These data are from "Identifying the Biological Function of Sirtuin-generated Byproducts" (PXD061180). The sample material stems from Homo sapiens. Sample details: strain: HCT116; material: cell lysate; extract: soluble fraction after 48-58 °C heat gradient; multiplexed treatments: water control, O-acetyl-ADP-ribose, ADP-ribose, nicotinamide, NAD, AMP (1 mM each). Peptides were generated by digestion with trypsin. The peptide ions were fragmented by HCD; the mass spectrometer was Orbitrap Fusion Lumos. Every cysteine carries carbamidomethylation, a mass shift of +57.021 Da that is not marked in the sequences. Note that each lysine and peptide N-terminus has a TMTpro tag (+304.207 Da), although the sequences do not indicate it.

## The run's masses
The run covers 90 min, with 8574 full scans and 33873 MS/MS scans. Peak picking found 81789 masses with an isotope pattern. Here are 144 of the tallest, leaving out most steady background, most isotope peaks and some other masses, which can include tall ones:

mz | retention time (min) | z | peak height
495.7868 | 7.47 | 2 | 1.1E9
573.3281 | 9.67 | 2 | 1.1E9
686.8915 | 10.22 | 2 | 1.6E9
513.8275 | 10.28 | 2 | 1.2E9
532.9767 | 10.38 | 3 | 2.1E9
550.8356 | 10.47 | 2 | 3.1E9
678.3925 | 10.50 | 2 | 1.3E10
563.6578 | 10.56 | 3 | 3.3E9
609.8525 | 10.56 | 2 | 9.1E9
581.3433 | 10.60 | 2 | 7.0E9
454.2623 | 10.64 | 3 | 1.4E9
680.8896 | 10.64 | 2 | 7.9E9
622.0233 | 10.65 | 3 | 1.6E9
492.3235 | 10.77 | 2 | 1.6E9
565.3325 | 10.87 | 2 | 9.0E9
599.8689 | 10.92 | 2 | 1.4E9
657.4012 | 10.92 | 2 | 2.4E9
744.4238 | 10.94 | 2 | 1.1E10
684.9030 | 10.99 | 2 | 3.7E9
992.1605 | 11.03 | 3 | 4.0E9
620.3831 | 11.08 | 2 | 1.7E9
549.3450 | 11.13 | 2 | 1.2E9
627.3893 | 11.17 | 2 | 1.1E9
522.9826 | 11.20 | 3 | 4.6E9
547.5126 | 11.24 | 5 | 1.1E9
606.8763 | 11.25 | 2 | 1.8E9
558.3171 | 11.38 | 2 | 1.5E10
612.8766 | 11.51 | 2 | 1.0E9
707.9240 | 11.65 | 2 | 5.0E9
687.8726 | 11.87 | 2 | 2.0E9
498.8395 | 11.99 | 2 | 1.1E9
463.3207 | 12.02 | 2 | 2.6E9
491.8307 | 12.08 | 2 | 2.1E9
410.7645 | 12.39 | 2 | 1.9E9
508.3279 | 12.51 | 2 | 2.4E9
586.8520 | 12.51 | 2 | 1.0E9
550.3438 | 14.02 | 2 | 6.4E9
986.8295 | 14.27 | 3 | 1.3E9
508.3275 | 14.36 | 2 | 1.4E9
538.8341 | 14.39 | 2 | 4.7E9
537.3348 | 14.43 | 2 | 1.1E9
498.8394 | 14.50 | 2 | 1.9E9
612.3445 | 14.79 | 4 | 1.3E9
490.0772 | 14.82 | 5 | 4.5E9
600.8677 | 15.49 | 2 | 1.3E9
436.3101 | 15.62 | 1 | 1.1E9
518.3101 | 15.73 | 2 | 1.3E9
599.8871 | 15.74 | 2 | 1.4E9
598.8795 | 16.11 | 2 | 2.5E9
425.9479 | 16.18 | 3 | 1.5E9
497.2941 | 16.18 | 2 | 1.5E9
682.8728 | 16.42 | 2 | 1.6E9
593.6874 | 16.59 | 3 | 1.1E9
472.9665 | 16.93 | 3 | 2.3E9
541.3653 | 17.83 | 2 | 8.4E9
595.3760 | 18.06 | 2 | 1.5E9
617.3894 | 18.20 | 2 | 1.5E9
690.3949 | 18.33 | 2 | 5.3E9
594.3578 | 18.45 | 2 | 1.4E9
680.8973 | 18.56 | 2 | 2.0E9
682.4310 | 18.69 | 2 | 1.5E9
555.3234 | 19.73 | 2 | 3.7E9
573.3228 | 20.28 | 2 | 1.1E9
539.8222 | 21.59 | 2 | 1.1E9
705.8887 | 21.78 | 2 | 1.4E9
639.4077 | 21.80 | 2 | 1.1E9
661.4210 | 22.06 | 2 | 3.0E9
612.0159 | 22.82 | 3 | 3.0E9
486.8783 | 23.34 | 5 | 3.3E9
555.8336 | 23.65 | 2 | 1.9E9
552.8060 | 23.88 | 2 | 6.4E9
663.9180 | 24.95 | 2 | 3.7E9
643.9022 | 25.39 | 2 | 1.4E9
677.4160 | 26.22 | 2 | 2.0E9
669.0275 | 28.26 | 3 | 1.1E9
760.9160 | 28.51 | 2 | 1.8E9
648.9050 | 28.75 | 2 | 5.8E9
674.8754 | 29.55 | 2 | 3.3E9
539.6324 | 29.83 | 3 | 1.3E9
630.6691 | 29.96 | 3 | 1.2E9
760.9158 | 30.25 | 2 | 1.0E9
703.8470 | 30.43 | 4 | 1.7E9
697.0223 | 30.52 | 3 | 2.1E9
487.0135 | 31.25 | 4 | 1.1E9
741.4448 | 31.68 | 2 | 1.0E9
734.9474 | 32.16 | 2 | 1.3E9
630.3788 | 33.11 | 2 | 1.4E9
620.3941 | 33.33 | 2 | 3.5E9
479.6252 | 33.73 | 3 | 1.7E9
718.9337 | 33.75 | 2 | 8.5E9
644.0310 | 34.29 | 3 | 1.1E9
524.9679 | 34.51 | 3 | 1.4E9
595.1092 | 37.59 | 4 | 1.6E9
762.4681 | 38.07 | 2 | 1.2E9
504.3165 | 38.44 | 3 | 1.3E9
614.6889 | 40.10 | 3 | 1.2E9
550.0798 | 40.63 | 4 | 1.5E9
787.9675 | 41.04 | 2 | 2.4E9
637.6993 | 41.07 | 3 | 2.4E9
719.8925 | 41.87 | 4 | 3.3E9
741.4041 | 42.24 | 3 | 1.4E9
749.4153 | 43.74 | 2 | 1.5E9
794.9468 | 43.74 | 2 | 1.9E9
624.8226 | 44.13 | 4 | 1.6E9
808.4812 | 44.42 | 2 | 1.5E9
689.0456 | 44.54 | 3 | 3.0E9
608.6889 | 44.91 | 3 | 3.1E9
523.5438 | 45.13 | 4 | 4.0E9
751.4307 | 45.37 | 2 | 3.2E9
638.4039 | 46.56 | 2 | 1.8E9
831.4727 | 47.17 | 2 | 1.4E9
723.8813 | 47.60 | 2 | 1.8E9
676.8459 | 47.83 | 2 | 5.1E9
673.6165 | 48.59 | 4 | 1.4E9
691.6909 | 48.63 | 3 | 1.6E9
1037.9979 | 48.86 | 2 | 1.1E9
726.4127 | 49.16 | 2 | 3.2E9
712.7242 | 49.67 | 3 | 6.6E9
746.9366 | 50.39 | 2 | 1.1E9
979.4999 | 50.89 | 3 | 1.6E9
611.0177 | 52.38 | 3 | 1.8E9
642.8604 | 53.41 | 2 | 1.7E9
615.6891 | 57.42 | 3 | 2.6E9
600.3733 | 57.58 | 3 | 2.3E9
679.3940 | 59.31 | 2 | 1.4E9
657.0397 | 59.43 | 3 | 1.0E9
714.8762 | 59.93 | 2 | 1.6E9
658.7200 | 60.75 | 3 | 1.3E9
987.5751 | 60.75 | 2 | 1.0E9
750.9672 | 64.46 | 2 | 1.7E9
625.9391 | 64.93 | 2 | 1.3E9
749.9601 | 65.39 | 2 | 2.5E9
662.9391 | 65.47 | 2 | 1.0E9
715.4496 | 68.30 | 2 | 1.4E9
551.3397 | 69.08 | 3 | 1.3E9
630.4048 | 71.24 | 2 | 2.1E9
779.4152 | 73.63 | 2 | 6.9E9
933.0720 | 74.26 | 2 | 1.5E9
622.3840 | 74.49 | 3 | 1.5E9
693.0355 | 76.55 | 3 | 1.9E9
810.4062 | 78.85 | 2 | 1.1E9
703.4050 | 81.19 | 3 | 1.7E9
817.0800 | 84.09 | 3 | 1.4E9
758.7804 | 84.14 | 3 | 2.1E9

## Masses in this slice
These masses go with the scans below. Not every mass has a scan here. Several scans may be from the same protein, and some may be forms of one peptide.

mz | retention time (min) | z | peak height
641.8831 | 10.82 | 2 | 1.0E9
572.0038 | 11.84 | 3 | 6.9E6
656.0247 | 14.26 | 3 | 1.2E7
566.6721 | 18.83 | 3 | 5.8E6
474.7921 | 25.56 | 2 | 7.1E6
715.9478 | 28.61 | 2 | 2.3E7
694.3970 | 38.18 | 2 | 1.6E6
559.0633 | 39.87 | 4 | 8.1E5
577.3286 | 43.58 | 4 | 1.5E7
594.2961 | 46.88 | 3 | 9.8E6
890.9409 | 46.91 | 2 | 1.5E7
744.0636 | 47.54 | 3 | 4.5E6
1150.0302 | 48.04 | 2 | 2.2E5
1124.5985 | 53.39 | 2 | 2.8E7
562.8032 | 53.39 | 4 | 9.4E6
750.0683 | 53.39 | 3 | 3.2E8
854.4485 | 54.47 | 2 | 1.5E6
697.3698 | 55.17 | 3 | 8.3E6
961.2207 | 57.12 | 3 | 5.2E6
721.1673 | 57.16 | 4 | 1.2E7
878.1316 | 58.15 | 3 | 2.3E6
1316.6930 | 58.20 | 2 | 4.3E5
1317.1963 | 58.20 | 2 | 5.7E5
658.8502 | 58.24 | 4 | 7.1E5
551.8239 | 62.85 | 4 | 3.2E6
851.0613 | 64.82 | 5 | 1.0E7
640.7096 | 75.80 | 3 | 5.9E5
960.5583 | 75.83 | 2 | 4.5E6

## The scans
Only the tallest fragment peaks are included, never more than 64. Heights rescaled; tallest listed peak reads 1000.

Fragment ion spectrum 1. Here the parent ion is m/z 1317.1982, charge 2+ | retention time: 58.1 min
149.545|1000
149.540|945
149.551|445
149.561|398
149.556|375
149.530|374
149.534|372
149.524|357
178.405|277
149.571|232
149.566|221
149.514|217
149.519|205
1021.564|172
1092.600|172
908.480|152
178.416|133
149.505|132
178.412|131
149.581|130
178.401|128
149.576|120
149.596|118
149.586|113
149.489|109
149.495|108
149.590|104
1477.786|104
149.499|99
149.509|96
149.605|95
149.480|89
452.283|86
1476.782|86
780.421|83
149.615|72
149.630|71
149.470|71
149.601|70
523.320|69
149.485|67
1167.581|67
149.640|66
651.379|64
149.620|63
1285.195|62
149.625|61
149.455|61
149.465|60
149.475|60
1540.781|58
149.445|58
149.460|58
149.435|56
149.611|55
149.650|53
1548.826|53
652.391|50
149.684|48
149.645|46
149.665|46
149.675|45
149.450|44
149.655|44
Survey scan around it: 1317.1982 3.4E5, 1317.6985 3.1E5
Proposed peptide: FAQEQIAPLVSTM[+15.9949]DENSK selected as M+1
Estimated confidence: 75%
Also possible: none
Source protein: Short/branched chain specific acyl-CoA dehydrogenase, mitochondrial (ACADSB, P45954), if the peptide is right
Peak labels: b1 = 452.283; b2 = 523.320; b3 = 651.379; y3 = 652.391; b4 = 780.421; b5 = 908.480; b6 = 1021.564; b7 = 1092.600; y8-CH4SO = 1167.581; y11-CH4SO = 1476.782; y11-CH4SO M+1 = 1477.786; y11 = 1540.781

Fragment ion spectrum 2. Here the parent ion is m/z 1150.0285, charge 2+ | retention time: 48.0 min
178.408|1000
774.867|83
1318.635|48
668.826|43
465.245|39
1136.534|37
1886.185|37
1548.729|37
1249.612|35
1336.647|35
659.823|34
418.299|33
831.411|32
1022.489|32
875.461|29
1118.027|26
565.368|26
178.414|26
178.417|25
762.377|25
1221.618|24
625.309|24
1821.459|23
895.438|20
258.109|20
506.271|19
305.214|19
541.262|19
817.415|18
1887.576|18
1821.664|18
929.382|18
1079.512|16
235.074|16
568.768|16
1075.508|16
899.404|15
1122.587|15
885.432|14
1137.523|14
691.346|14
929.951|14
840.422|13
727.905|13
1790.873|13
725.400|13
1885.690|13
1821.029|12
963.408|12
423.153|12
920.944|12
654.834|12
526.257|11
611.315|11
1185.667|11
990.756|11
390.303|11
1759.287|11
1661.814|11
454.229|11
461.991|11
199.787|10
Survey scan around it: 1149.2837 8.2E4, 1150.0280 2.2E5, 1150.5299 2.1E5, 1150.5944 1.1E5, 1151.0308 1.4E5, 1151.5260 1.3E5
Proposed peptide: IFCCHGGLSPDLQSM[+15.9949]EQ
Estimated confidence: 99%
Also possible: none
Source protein: Serine/threonine-protein phosphatase PP1-alpha catalytic subunit (PPP1CA, P62136) (or a close relative)
Peak labels: y2-H2O = 258.109; intact tag = 305.214; a1 = 390.303; b1 = 418.299; y3 = 423.153; internal-PDLQ = 454.229; internal-PDLQS = 541.262; b2 = 565.368; b8^2 = 625.309; b9-H2O^2 = 659.823; b9^2 = 668.826; b3 = 725.400; b11^2 = 774.867; b12^2 = 831.411; b4 = 885.432; b13^2 = 895.438; b14-H2O^2 = 929.951; y8 = 963.408; b5 = 1022.489; b6 = 1079.512; prec-CH4SO^2 = 1118.027; b7 = 1136.534; a8 = 1221.618; b8 = 1249.612; b9-H2O = 1318.635; b9 = 1336.647; b11 = 1548.729; b12 = 1661.814

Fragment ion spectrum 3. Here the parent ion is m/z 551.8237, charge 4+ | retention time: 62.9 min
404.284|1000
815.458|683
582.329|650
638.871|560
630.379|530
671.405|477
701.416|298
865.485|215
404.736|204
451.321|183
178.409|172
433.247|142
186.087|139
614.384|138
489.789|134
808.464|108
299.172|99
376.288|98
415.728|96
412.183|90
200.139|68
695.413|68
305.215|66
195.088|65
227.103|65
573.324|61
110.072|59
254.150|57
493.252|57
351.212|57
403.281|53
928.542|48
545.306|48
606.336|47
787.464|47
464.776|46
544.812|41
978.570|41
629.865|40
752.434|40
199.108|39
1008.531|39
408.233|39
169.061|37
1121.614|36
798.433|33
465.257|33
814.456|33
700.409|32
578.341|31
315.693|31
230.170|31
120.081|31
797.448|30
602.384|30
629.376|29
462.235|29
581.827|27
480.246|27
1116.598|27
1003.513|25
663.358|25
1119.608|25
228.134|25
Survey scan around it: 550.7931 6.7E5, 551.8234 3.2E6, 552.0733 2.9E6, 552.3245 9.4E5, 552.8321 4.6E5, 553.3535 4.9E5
Proposed peptide: VPEANILGQIGHGYK
Estimated confidence: 99%
Also possible: none
Source protein: Short/branched chain specific acyl-CoA dehydrogenase, mitochondrial (ACADSB, P45954)
Peak labels: H immonium = 110.072; internal-AN = 186.087; internal-GH = 195.088; internal-PE-CO = 199.108; internal-NI-CO = 200.139; internal-PE = 227.103; internal-NI = 228.134; internal-ANI = 299.172; intact tag = 305.215; a1 = 376.288; b1 = 404.284; y4^2 = 404.736; internal-PEAN = 412.183; y5^2 = 433.247; y1 = 451.321; y6^2 = 489.789; y7-NH3^2 = 545.306; y8^2 = 582.329; a3 = 602.384; y2 = 614.384; b3 = 630.379; y9^2 = 638.871; y3 = 671.405; y10^2 = 695.413; b4 = 701.416; y11^2 = 752.434; a5 = 787.464; b5-H2O = 797.448; b5-NH3 = 798.433; y4 = 808.464; b5 = 815.458; y5 = 865.485; b6 = 928.542; y6 = 978.570

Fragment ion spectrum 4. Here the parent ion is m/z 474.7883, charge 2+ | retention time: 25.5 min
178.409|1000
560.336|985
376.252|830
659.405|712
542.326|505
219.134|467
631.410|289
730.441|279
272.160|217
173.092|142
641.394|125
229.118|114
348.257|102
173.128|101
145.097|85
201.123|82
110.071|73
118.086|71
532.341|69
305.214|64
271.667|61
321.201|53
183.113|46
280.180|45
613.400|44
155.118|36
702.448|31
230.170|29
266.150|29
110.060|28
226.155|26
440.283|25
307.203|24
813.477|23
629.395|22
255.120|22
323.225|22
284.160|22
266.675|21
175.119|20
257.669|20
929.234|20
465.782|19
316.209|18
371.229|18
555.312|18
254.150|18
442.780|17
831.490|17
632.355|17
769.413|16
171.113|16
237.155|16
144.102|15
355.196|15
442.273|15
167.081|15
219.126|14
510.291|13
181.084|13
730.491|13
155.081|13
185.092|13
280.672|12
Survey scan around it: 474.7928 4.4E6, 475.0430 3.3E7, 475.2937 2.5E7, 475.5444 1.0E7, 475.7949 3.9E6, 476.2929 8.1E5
Proposed peptide: APSVATV
Estimated confidence: 98%
Also possible: none
Source protein: Filamin-B (FLNB, O75369)
Peak labels: y1 = 118.086; internal-AT-CO = 145.097; internal-AT-H2O = 155.081; internal-PS-H2O = 167.081; internal-VA = 171.113; internal-AT = 173.092; internal-PS = 185.092; y2-H2O = 201.123; y2 = 219.134; internal-PSV-H2O = 266.150; y3-H2O = 272.160; internal-PSV = 284.160; intact tag = 305.214; a1 = 348.257; internal-PSVA = 355.196; y4-H2O = 371.229; b1 = 376.252; prec-H2O^2 = 465.782; a3 = 532.341; b3-H2O = 542.326; y6-H2O = 555.312; b3 = 560.336; a4 = 631.410; b4-H2O = 641.394; b4 = 659.405; a5 = 702.448; b5 = 730.441; b6-H2O = 813.477; b6 = 831.490

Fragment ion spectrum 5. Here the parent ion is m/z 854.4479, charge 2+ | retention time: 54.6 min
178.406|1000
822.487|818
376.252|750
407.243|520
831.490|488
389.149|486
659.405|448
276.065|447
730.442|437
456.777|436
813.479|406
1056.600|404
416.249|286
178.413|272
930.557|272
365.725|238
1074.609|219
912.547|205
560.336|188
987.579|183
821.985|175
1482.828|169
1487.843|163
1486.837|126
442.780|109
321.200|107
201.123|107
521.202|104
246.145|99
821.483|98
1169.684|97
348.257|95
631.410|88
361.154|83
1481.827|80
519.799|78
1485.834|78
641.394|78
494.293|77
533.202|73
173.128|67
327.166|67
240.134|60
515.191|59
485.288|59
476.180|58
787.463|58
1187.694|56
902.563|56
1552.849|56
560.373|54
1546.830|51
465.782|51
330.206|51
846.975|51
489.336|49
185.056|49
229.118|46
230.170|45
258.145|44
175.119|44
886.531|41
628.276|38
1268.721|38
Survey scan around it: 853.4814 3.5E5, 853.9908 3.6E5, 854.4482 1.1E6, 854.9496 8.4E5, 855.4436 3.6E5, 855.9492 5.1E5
Compared with scan 4, this peptide measures about 759.32 Da heavier. Recurring here: scan 4's b1, b3, b4, b5 and b6.
Proposed peptide: APSVATVGSICDLN
Estimated confidence: 99%
Also possible: none
Source protein: Filamin-B (FLNB, O75369)
Peak labels: y2-NH3 = 229.118; internal-SVA-H2O = 240.134; y2 = 246.145; internal-SVA = 258.145; a1 = 348.257; internal-SIC = 361.154; b1 = 376.252; internal-ICD = 389.149; internal-SICD = 476.180; y4 = 521.202; b3 = 560.336; a4 = 631.410; b4-H2O = 641.394; b4 = 659.405; b5 = 730.442; b6-H2O = 813.479; b6 = 831.490; a7 = 902.563; b7-H2O = 912.547; b7 = 930.557; b8 = 987.579; b9-H2O = 1056.600; b9 = 1074.609; b10-H2O = 1169.684; b10 = 1187.694

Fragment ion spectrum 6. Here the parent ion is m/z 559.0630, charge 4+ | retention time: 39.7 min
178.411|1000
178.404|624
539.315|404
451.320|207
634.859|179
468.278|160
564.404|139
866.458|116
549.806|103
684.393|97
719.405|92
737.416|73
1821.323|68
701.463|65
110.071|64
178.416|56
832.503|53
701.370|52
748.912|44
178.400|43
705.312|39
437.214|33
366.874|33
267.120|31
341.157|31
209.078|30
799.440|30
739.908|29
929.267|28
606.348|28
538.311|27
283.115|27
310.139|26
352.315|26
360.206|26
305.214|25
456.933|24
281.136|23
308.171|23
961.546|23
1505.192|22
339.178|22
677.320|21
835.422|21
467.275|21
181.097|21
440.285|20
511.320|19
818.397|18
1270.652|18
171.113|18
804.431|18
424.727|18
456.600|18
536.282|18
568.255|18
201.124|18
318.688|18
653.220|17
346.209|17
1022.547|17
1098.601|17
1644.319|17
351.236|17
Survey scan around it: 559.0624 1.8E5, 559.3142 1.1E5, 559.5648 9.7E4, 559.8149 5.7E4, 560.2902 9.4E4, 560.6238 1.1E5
Proposed peptide: YAPTEVGLHEMHIK
Estimated confidence: 99%
Also possible: none
Source protein: Filamin-B (FLNB, O75369)
Peak labels: H immonium = 110.071; internal-GL = 171.113; intact tag = 305.214; internal-GLH = 308.171; y3^2 = 351.236; y6^3 = 366.874; internal-GLHE = 437.214; a1 = 440.285; y1 = 451.320; y9^3 = 456.600; y9^3 M+1 = 456.933; b1 = 468.278; a2 = 511.320; b2 = 539.315; y6^2 = 549.806; y2 = 564.404; y7^2 = 606.348; y8^2 = 634.859; y9^2 = 684.393; b10^2 = 701.370; y3 = 701.463; b4-H2O = 719.405; b4 = 737.416; y10-H2O^2 = 739.908; y10^2 = 748.912; y11^2 = 799.440; y4 = 832.503; b12^2 = 835.422; b5 = 866.458; y5 = 961.546; b7 = 1022.547; y6 = 1098.601

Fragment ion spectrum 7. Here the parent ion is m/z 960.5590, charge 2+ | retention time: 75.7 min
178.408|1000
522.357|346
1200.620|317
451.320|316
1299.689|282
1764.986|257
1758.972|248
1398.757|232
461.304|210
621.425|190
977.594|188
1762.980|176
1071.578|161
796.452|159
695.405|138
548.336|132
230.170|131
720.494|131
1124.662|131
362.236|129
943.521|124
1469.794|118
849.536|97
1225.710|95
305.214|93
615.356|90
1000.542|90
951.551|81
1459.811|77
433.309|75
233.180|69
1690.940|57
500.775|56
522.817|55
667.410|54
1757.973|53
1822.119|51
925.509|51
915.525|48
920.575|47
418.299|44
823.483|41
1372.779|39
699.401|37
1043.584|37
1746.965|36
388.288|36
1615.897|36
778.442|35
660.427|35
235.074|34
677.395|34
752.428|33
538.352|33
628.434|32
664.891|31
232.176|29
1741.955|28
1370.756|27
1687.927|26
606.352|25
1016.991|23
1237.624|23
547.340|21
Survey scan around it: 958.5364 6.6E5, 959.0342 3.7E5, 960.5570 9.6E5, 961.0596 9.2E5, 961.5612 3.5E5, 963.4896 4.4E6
Proposed peptide: GVSFTFGAEVVAK
Estimated confidence: 99%
Also possible: none
Source protein: Serine/threonine-protein phosphatase PP1-alpha catalytic subunit (PPP1CA, P62136) (or a close relative)
Peak labels: intact tag = 305.214; b1 = 362.236; a2 = 433.309; y1 = 451.320; b2 = 461.304; y2 = 522.357; b3 = 548.336; y3 = 621.425; a4 = 667.410; b4-H2O = 677.395; b4 = 695.405; y4 = 720.494; b5-H2O = 778.442; b5 = 796.452; y5 = 849.536; a6 = 915.525; y6 = 920.575; b6-H2O = 925.509; b6 = 943.521; prec-H2O^2 = 951.551; y7 = 977.594; b7 = 1000.542; a8 = 1043.584; b8 = 1071.578; y8 = 1124.662; b9 = 1200.620; y9 = 1225.710; b10 = 1299.689; a11 = 1370.756; y10 = 1372.779; b11 = 1398.757; y11 = 1459.811; b12 = 1469.794

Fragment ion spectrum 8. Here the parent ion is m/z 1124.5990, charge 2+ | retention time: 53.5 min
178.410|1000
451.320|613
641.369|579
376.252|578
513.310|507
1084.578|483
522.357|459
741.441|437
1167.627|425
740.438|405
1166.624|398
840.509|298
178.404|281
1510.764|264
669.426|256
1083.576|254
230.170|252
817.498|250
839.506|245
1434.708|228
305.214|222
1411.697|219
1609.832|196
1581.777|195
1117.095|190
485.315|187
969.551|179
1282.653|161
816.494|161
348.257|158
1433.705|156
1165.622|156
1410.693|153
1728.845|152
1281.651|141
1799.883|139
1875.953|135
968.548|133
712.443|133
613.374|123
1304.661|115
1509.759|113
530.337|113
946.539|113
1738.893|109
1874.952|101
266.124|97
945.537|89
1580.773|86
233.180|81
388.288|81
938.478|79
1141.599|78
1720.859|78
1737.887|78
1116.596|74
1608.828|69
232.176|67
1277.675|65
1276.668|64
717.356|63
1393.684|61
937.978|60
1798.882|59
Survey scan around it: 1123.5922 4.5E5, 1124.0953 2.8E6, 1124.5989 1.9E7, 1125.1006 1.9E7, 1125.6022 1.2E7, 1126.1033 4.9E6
Proposed peptide: AHQVVEDGYEFFAK
Estimated confidence: 99%
Also possible: none
Source protein: Serine/threonine-protein phosphatase PP1-alpha catalytic subunit (PPP1CA, P62136) (or a close relative)
Peak labels: intact tag = 305.214; a1 = 348.257; b1 = 376.252; y1 = 451.320; a2 = 485.315; b2 = 513.310; y2 = 522.357; a3 = 613.374; b3 = 641.369; y3 = 669.426; a4 = 712.443; b4 = 740.438; y4 = 816.494; b5 = 839.506; y5 = 945.537; b6 = 968.548; b7 = 1083.576; y7 = 1165.622

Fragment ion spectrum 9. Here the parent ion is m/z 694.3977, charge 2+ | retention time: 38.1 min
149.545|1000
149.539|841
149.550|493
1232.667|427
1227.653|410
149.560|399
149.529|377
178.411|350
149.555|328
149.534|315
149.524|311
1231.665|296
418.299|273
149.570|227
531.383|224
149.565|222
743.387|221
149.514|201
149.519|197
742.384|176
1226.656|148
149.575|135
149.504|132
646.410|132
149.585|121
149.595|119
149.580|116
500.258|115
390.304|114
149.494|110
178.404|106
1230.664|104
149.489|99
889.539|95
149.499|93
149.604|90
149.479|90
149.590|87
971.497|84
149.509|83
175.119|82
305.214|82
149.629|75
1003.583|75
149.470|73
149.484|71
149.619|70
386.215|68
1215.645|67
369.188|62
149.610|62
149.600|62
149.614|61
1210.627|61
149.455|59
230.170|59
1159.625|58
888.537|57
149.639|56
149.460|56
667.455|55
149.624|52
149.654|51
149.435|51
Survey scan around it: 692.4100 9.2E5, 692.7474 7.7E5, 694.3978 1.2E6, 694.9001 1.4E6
Proposed peptide: LIDIENPNR
Estimated confidence: 80%
Also possible: none
Source protein: 28 kDa heat- and acid-stable phosphoprotein (PDAP1, Q13442), if the peptide is right
Peak labels: y1 = 175.119; intact tag = 305.214; y3-NH3 = 369.188; y3 = 386.215; a1 = 390.304; b1 = 418.299; y4 = 500.258; b2 = 531.383; b3 = 646.410; y6 = 742.384; b5 = 888.537

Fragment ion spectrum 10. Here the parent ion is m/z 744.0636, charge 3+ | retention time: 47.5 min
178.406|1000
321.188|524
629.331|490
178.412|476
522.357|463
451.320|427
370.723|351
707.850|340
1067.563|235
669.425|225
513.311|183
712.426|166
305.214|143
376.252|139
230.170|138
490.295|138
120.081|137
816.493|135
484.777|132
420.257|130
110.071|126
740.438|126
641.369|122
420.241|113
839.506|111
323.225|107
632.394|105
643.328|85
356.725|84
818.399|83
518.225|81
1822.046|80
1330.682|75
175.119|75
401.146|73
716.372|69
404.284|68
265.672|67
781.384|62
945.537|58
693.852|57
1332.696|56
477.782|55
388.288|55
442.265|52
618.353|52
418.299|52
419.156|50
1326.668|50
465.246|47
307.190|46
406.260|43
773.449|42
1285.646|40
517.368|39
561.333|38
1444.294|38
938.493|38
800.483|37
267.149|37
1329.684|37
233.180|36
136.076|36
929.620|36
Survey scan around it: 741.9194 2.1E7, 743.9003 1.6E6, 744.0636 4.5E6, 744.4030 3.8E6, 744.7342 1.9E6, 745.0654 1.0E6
Relative to scan 8, the neutral mass is about 18.01 Da lighter. Shared peaks include that scan's b3, b4, b5, y1, y2, y3, y4 and y5.
Proposed peptide: AHQVVED[-18.0106]GYEFFAK
Estimated confidence: 85%
Also possible: none
Source protein: Serine/threonine-protein phosphatase PP1-alpha catalytic subunit (PPP1CA, P62136) (or a close relative)
Peak labels: H immonium = 110.071; F immonium = 120.081; Y immonium = 136.076; intact tag = 305.214; b3^2 = 321.188; b4^2 = 370.723; b1 = 376.252; b5^2 = 420.257; y1 = 451.320; b6^2 = 484.777; b2 = 513.311; y2 = 522.357; b3 = 641.369; b9^2 = 643.328; y3 = 669.425; b10^2 = 707.850; b4 = 740.438; b11^2 = 781.384; y4 = 816.493; b5 = 839.506; y5 = 945.537; b9 = 1285.646

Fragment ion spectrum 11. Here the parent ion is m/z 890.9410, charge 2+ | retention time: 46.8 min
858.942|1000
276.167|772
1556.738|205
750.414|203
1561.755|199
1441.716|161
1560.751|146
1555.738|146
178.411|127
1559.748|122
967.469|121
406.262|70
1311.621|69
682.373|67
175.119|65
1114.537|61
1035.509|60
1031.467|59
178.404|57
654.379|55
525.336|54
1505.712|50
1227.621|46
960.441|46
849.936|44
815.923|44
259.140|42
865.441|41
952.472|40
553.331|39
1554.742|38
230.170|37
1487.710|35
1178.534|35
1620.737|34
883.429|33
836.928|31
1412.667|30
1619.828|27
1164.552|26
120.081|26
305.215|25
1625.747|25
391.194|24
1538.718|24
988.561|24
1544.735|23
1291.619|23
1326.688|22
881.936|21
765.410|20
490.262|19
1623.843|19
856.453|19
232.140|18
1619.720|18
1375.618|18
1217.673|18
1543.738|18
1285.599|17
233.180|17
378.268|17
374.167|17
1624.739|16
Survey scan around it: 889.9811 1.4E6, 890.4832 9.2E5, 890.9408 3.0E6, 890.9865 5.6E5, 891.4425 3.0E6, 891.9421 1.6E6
Proposed peptide: TFEM[+15.9949]SDFIVDTR
Estimated confidence: 99%
Also possible: none
Source protein: Filamin-B (FLNB, O75369)
Peak labels: F immonium = 120.081; y1 = 175.119; y2-NH3 = 259.140; y2 = 276.167; intact tag = 305.215; y3-NH3 = 374.167; a1 = 378.268; y3 = 391.194; b1 = 406.262; y4 = 490.262; a2 = 525.336; b2 = 553.331; a3 = 654.379; b3 = 682.373; y6 = 750.414; b4-CH4SO = 765.410; prec-CH4SO^2 = 858.942; y7 = 865.441; prec-H2O^2 = 881.936; y8 = 952.472; b6-CH4SO = 967.469; b6 = 1031.467; y9-CH4SO = 1035.509; b7-CH4SO = 1114.537; y10-CH4SO = 1164.552; b7 = 1178.534; b8-CH4SO = 1227.621; b8 = 1291.619; y11-CH4SO = 1311.621; b9-CH4SO = 1326.688; y11 = 1375.618; b10-CH4SO = 1441.716; b10-H2O = 1487.710; b10 = 1505.712

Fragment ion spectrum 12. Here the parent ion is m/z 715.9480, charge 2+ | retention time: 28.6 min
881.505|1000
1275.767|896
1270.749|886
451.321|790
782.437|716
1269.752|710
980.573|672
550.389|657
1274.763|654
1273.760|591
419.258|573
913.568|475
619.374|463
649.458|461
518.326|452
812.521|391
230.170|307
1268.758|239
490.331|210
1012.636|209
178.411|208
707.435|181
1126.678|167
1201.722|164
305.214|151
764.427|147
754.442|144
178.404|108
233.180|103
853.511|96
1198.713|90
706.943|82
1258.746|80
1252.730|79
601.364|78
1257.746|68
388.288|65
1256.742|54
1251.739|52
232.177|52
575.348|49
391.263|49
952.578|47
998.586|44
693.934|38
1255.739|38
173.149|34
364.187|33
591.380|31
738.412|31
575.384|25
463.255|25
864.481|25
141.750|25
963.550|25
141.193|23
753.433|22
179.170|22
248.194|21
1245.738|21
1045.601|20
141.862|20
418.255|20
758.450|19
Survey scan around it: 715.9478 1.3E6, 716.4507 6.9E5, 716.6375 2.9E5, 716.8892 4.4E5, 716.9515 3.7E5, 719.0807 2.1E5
Proposed peptide: NVTYVVK
Estimated confidence: 99%
Also possible: none
Source protein: Filamin-B (FLNB, O75369)
Peak labels: intact tag = 305.214; internal-VTY = 364.187; a1 = 391.263; b1 = 419.258; y1 = 451.321; internal-VTYV = 463.255; a2 = 490.331; b2 = 518.326; y2 = 550.389; a3 = 591.380; b3-H2O = 601.364; b3 = 619.374; y3 = 649.458; prec-H2O^2 = 706.943; prec-NH3^2 = 707.435; a4 = 754.442; b4-H2O = 764.427; b4 = 782.437; y4 = 812.521; a5 = 853.511; b5-NH3 = 864.481; b5 = 881.505; y5 = 913.568; a6 = 952.578; b6-NH3 = 963.550; b6 = 980.573; y6 = 1012.636

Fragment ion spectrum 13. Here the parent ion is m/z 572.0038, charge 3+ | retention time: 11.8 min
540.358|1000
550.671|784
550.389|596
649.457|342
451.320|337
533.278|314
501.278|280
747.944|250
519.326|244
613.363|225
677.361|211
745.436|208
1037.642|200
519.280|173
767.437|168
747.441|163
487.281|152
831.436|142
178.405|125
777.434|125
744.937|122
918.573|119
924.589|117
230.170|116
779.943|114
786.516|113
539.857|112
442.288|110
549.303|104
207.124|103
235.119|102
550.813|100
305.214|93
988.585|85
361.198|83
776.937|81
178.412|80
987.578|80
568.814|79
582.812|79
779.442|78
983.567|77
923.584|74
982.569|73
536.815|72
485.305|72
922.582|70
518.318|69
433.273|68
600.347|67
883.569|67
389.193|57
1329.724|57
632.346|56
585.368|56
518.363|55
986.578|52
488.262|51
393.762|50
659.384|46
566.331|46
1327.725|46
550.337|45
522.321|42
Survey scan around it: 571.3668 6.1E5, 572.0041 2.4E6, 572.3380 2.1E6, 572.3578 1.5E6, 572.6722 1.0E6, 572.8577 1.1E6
Proposed peptide: PM[+15.9949]QPGPHVVK
Estimated confidence: 95%
Also possible: none
Source protein: Filamin-B (FLNB, O75369)
Peak labels: intact tag = 305.214; internal-PGPH = 389.193; y4^2 = 393.762; y5^2 = 442.288; y1 = 451.320; b2-CH4SO = 485.305; internal-PGPHV = 488.262; y7^2 = 519.326; b7^2 = 533.278; b2 = 549.303; y2 = 550.389; prec-CH4SO^3 = 550.671; prec-NH3^3 = 566.331; b8^2 = 582.812; b3-CH4SO = 613.363; b9^2 = 632.346; y3 = 649.457; b3 = 677.361; b5-CH4SO = 767.437; y4 = 786.516; b5 = 831.436; y5 = 883.569; y7 = 1037.642

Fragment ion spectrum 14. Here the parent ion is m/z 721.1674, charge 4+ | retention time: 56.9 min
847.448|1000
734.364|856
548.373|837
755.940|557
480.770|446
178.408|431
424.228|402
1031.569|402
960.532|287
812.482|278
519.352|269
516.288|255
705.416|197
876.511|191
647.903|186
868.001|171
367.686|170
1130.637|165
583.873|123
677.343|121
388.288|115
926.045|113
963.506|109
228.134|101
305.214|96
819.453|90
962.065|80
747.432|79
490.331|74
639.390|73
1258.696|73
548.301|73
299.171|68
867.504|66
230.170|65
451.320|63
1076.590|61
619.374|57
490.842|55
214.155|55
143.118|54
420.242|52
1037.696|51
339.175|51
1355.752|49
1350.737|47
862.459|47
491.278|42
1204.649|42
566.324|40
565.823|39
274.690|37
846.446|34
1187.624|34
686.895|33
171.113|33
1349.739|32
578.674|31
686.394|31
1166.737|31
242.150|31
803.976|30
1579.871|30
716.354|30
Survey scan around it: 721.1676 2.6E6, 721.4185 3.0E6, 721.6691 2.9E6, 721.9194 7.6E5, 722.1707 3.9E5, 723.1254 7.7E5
Proposed peptide: DAGEGLLAVQITDQEGKPK
Estimated confidence: 99%
Also possible: none
Source protein: Filamin-B (FLNB, O75369)
Peak labels: internal-GL-CO = 143.118; internal-GL = 171.113; internal-QI-CO = 214.155; internal-VQ = 228.134; internal-QI = 242.150; y2^2 = 274.690; internal-AVQ = 299.171; intact tag = 305.214; b1 = 420.242; y1 = 451.320; internal-GK = 490.331; y3^2 = 490.842; b2 = 491.278; y4^2 = 519.352; b3 = 548.301; y2 = 548.373; y5^2 = 583.873; internal-EGK = 619.374; y6-NH3^2 = 639.390; y6^2 = 647.903; b4 = 677.343; y7^2 = 705.416; b5-H2O = 716.354; b5 = 734.364; y8-NH3^2 = 747.432; y8^2 = 755.940; y9-NH3^2 = 803.976; y9^2 = 812.482; a6 = 819.453; b6 = 847.448; y10-H2O^2 = 867.504; y10-NH3^2 = 868.001; y10^2 = 876.511; y11^2 = 926.045; b7 = 960.532; b8 = 1031.569; y4 = 1037.696; b9 = 1130.637; y5 = 1166.737; b10 = 1258.696

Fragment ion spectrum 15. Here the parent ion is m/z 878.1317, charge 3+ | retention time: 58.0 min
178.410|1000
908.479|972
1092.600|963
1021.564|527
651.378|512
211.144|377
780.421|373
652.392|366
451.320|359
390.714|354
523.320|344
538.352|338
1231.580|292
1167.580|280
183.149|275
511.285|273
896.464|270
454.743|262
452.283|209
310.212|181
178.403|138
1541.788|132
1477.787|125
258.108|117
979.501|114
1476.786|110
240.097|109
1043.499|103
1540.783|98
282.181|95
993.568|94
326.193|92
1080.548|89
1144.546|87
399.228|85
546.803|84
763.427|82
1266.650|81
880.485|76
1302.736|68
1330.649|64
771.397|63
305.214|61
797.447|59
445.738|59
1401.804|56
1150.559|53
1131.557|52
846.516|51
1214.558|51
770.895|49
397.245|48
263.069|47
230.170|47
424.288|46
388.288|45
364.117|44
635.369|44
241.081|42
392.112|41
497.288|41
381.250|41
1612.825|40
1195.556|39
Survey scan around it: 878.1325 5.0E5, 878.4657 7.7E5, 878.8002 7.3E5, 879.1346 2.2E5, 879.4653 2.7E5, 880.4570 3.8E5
Proposed peptide: FAQEQIAPLVSTM[+15.9949]DENSK
Estimated confidence: 99%
Also possible: none
Source protein: Short/branched chain specific acyl-CoA dehydrogenase, mitochondrial (ACADSB, P45954)
Peak labels: internal-PL-CO = 183.149; internal-PL = 211.144; internal-QE-H2O = 240.097; internal-QE = 258.108; internal-M[+15.9949]D = 263.069; internal-IAP = 282.181; intact tag = 305.214; internal-PLV = 310.212; internal-TM[+15.9949]D = 364.117; internal-APLV = 381.250; internal-M[+15.9949]DE = 392.112; internal-PLVS = 397.245; a1 = 424.288; y1 = 451.320; b1 = 452.283; b2 = 523.320; y2 = 538.352; y3-NH3 = 635.369; b3 = 651.378; y3 = 652.392; y4-H2O = 763.427; y11^2 = 770.895; y11^2 M+1 = 771.397; b4 = 780.421; a5 = 880.485; y5 = 896.464; b5 = 908.479; y6-CH4SO = 979.501; a6 = 993.568; b6 = 1021.564; y6 = 1043.499; y7-CH4SO = 1080.548; b7 = 1092.600; y7 = 1144.546; y8-CH4SO = 1167.580; y8-NH3 = 1214.558; y8 = 1231.580; y9-CH4SO = 1266.650; b9 = 1302.736; y9 = 1330.649; b10 = 1401.804; y11-CH4SO = 1476.786; y11-CH4SO M+1 = 1477.787; y11 = 1540.783; y11 M+1 = 1541.788

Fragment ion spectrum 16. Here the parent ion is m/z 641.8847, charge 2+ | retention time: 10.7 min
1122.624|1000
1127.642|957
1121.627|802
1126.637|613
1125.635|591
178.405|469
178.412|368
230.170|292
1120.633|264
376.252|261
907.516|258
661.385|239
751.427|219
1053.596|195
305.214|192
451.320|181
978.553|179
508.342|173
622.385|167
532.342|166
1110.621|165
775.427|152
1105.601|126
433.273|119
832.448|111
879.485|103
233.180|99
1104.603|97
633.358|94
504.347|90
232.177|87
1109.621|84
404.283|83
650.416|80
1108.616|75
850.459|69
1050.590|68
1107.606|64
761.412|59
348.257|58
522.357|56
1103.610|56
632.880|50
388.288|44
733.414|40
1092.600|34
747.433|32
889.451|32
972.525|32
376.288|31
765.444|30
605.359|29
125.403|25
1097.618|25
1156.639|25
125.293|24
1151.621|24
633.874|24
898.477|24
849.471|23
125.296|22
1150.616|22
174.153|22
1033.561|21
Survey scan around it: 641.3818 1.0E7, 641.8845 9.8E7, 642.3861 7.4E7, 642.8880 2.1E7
Proposed peptide: AGVENGK
Estimated confidence: 99%
Also possible: none
Source protein: Filamin-B (FLNB, O75369)
Peak labels: intact tag = 305.214; a1 = 348.257; b1 = 376.252; b2 = 433.273; y1 = 451.320; a3 = 504.347; y2 = 508.342; b3 = 532.342; y3-NH3 = 605.359; y3 = 622.385; prec-H2O^2 = 632.880; b4 = 661.385; y4-H2O = 733.414; a5 = 747.433; y4 = 751.427; b5 = 775.427; b6 = 832.448; y6 = 907.516

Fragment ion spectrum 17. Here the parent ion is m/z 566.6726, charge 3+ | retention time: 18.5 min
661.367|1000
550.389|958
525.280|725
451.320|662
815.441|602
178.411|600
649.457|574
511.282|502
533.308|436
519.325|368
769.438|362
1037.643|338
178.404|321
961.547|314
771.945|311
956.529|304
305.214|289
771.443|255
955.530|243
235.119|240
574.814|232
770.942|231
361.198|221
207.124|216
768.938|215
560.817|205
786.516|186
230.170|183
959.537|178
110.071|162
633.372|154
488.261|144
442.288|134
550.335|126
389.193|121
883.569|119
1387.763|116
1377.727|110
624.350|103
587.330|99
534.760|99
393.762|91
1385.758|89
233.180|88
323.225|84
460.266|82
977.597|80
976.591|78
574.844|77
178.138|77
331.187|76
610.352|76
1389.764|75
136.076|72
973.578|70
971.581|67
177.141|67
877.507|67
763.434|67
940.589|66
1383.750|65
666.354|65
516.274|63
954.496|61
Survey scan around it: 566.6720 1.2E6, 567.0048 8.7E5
Against scan 13, this peptide measures about 15.99 Da lighter. Shared peaks include that scan's y2, y3, y4, y4^2, y5, y5^2, y7 and y7^2. Shifted by that mass, divided by the ion's charge: scan 13's b2 to 533.308, b3 to 661.367, b5 to 815.441, b7^2 to 525.280, b8^2 to 574.814.
Proposed peptide: PMQPGPHVVK
Estimated confidence: 99%
Also possible: none
Source protein: Filamin-B (FLNB, O75369)
Peak labels: H immonium = 110.071; internal-PH-CO = 207.124; internal-PH = 235.119; intact tag = 305.214; internal-PGPH = 389.193; y4^2 = 393.762; y5^2 = 442.288; y1 = 451.320; internal-PGPHV = 488.261; b7-H2O^2 = 516.274; y7^2 = 519.325; b7^2 = 525.280; b2 = 533.308; y2 = 550.389; b8^2 = 574.814; y8-NH3^2 = 574.844; internal-PGPHVV = 587.330; b9^2 = 624.350; a3 = 633.372; y3 = 649.457; b3 = 661.367; y4 = 786.516; b5 = 815.441; y5 = 883.569; y6 = 940.589; y7 = 1037.643

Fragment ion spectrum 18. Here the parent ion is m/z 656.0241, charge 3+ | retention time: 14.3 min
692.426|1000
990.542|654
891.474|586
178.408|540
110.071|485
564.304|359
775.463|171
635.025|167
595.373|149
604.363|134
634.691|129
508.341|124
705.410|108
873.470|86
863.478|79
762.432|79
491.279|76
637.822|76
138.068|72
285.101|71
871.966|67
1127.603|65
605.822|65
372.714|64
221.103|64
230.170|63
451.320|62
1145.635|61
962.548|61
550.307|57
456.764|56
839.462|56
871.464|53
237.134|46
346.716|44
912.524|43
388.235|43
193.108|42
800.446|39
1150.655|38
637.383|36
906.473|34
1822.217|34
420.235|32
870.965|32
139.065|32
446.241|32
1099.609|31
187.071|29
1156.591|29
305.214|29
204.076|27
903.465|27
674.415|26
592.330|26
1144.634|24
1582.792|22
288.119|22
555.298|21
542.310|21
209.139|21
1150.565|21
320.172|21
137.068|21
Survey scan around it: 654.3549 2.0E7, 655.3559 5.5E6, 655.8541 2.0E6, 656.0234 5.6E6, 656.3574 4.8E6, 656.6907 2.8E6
Proposed peptide: GEITGEVHM[+15.9949]PSGK
Estimated confidence: 99%
Also possible: none
Source protein: Filamin-B (FLNB, O75369)
Peak labels: H immonium = 110.071; internal-GE = 187.071; internal-VH-CO = 209.139; internal-VH = 237.134; internal-HM[+15.9949] = 285.101; internal-TGE = 288.119; intact tag = 305.214; y4^2 = 346.716; y5-CH4SO^2 = 388.235; y5^2 = 420.235; y1 = 451.320; b2 = 491.279; y2 = 508.341; b8-H2O^2 = 555.298; b8^2 = 564.304; y3 = 595.373; b3 = 604.363; prec-CH4SO^3 = 634.691; prec-CH4SO^3 M+1 = 635.025; b9^2 = 637.822; y4-H2O = 674.415; y4 = 692.426; b4 = 705.410; b5 = 762.432; y5-CH4SO = 775.463; y5 = 839.462; a6 = 863.478; b6-H2O = 873.470; b6 = 891.474; y6-CH4SO = 912.524; a7 = 962.548; b7 = 990.542; a8 = 1099.609; b8 = 1127.603

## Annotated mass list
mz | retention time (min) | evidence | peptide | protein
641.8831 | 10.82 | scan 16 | AGVENGK | FLNB
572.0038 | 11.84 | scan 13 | PM[+15.9949]QPGPHVVK | FLNB
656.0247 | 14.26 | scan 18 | GEITGEVHM[+15.9949]PSGK | FLNB
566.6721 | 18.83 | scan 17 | PMQPGPHVVK | FLNB
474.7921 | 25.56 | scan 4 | APSVATV | FLNB
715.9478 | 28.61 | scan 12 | NVTYVVK | FLNB
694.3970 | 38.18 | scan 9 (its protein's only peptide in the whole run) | LIDIENPNR (uncertain) | PDAP1, if the peptide is right (rests on one peptide)
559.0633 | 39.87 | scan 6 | YAPTEVGLHEMHIK | FLNB
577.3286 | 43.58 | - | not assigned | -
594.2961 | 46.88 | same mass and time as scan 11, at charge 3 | TFEM[+15.9949]SDFIVDTR | FLNB
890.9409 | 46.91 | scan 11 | TFEM[+15.9949]SDFIVDTR | FLNB
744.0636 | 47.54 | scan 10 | AHQVVED[-18.0106]GYEFFAK | PPP1CA (or a close relative)
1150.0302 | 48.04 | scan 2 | IFCCHGGLSPDLQSM[+15.9949]EQ | PPP1CA (or a close relative)
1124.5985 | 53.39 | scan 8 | AHQVVEDGYEFFAK | PPP1CA (or a close relative)
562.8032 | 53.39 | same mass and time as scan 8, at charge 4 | AHQVVEDGYEFFAK | PPP1CA (or a close relative)
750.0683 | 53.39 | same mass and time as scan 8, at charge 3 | AHQVVEDGYEFFAK | PPP1CA (or a close relative)
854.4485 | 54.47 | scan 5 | APSVATVGSICDLN | FLNB
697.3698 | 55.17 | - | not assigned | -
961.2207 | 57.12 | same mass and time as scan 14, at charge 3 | DAGEGLLAVQITDQEGKPK | FLNB
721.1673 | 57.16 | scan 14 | DAGEGLLAVQITDQEGKPK | FLNB
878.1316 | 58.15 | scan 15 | FAQEQIAPLVSTM[+15.9949]DENSK | ACADSB
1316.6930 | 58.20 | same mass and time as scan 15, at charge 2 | FAQEQIAPLVSTM[+15.9949]DENSK | ACADSB
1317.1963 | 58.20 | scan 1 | FAQEQIAPLVSTM[+15.9949]DENSK selected as M+1 (uncertain) | ACADSB, if the peptide is right
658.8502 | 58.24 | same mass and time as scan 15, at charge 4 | FAQEQIAPLVSTM[+15.9949]DENSK | ACADSB
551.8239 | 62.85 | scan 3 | VPEANILGQIGHGYK | ACADSB
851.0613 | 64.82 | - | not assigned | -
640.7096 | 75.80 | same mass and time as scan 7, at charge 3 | GVSFTFGAEVVAK | PPP1CA (or a close relative)
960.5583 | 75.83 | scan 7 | GVSFTFGAEVVAK | PPP1CA (or a close relative)

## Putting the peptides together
- Scans 2, 7, 8 and 10: 3 peptides of Serine/threonine-protein phosphatase PP1-alpha catalytic subunit (PPP1CA, P62136). These scans cover residues 169-185, 222-234 and 247-260 of its 330 residues. Each could also come from a close relative.
- Scans 3 and 15: 2 peptides of Short/branched chain specific acyl-CoA dehydrogenase, mitochondrial (ACADSB, P45954). These scans cover residues 71-88 and 270-284 of its 432 residues. Scan 1 may belong here too.
- Scans 4, 5, 6, 11, 12, 13, 14, 16, 17 and 18: 9 peptides of Filamin-B (FLNB, O75369). These scans cover residues 420-429, 858-864, 1546-1564, 1758-1770, 1788-1801, 2017-2028, 2105-2118 and 2570-2576 of its 2602 residues.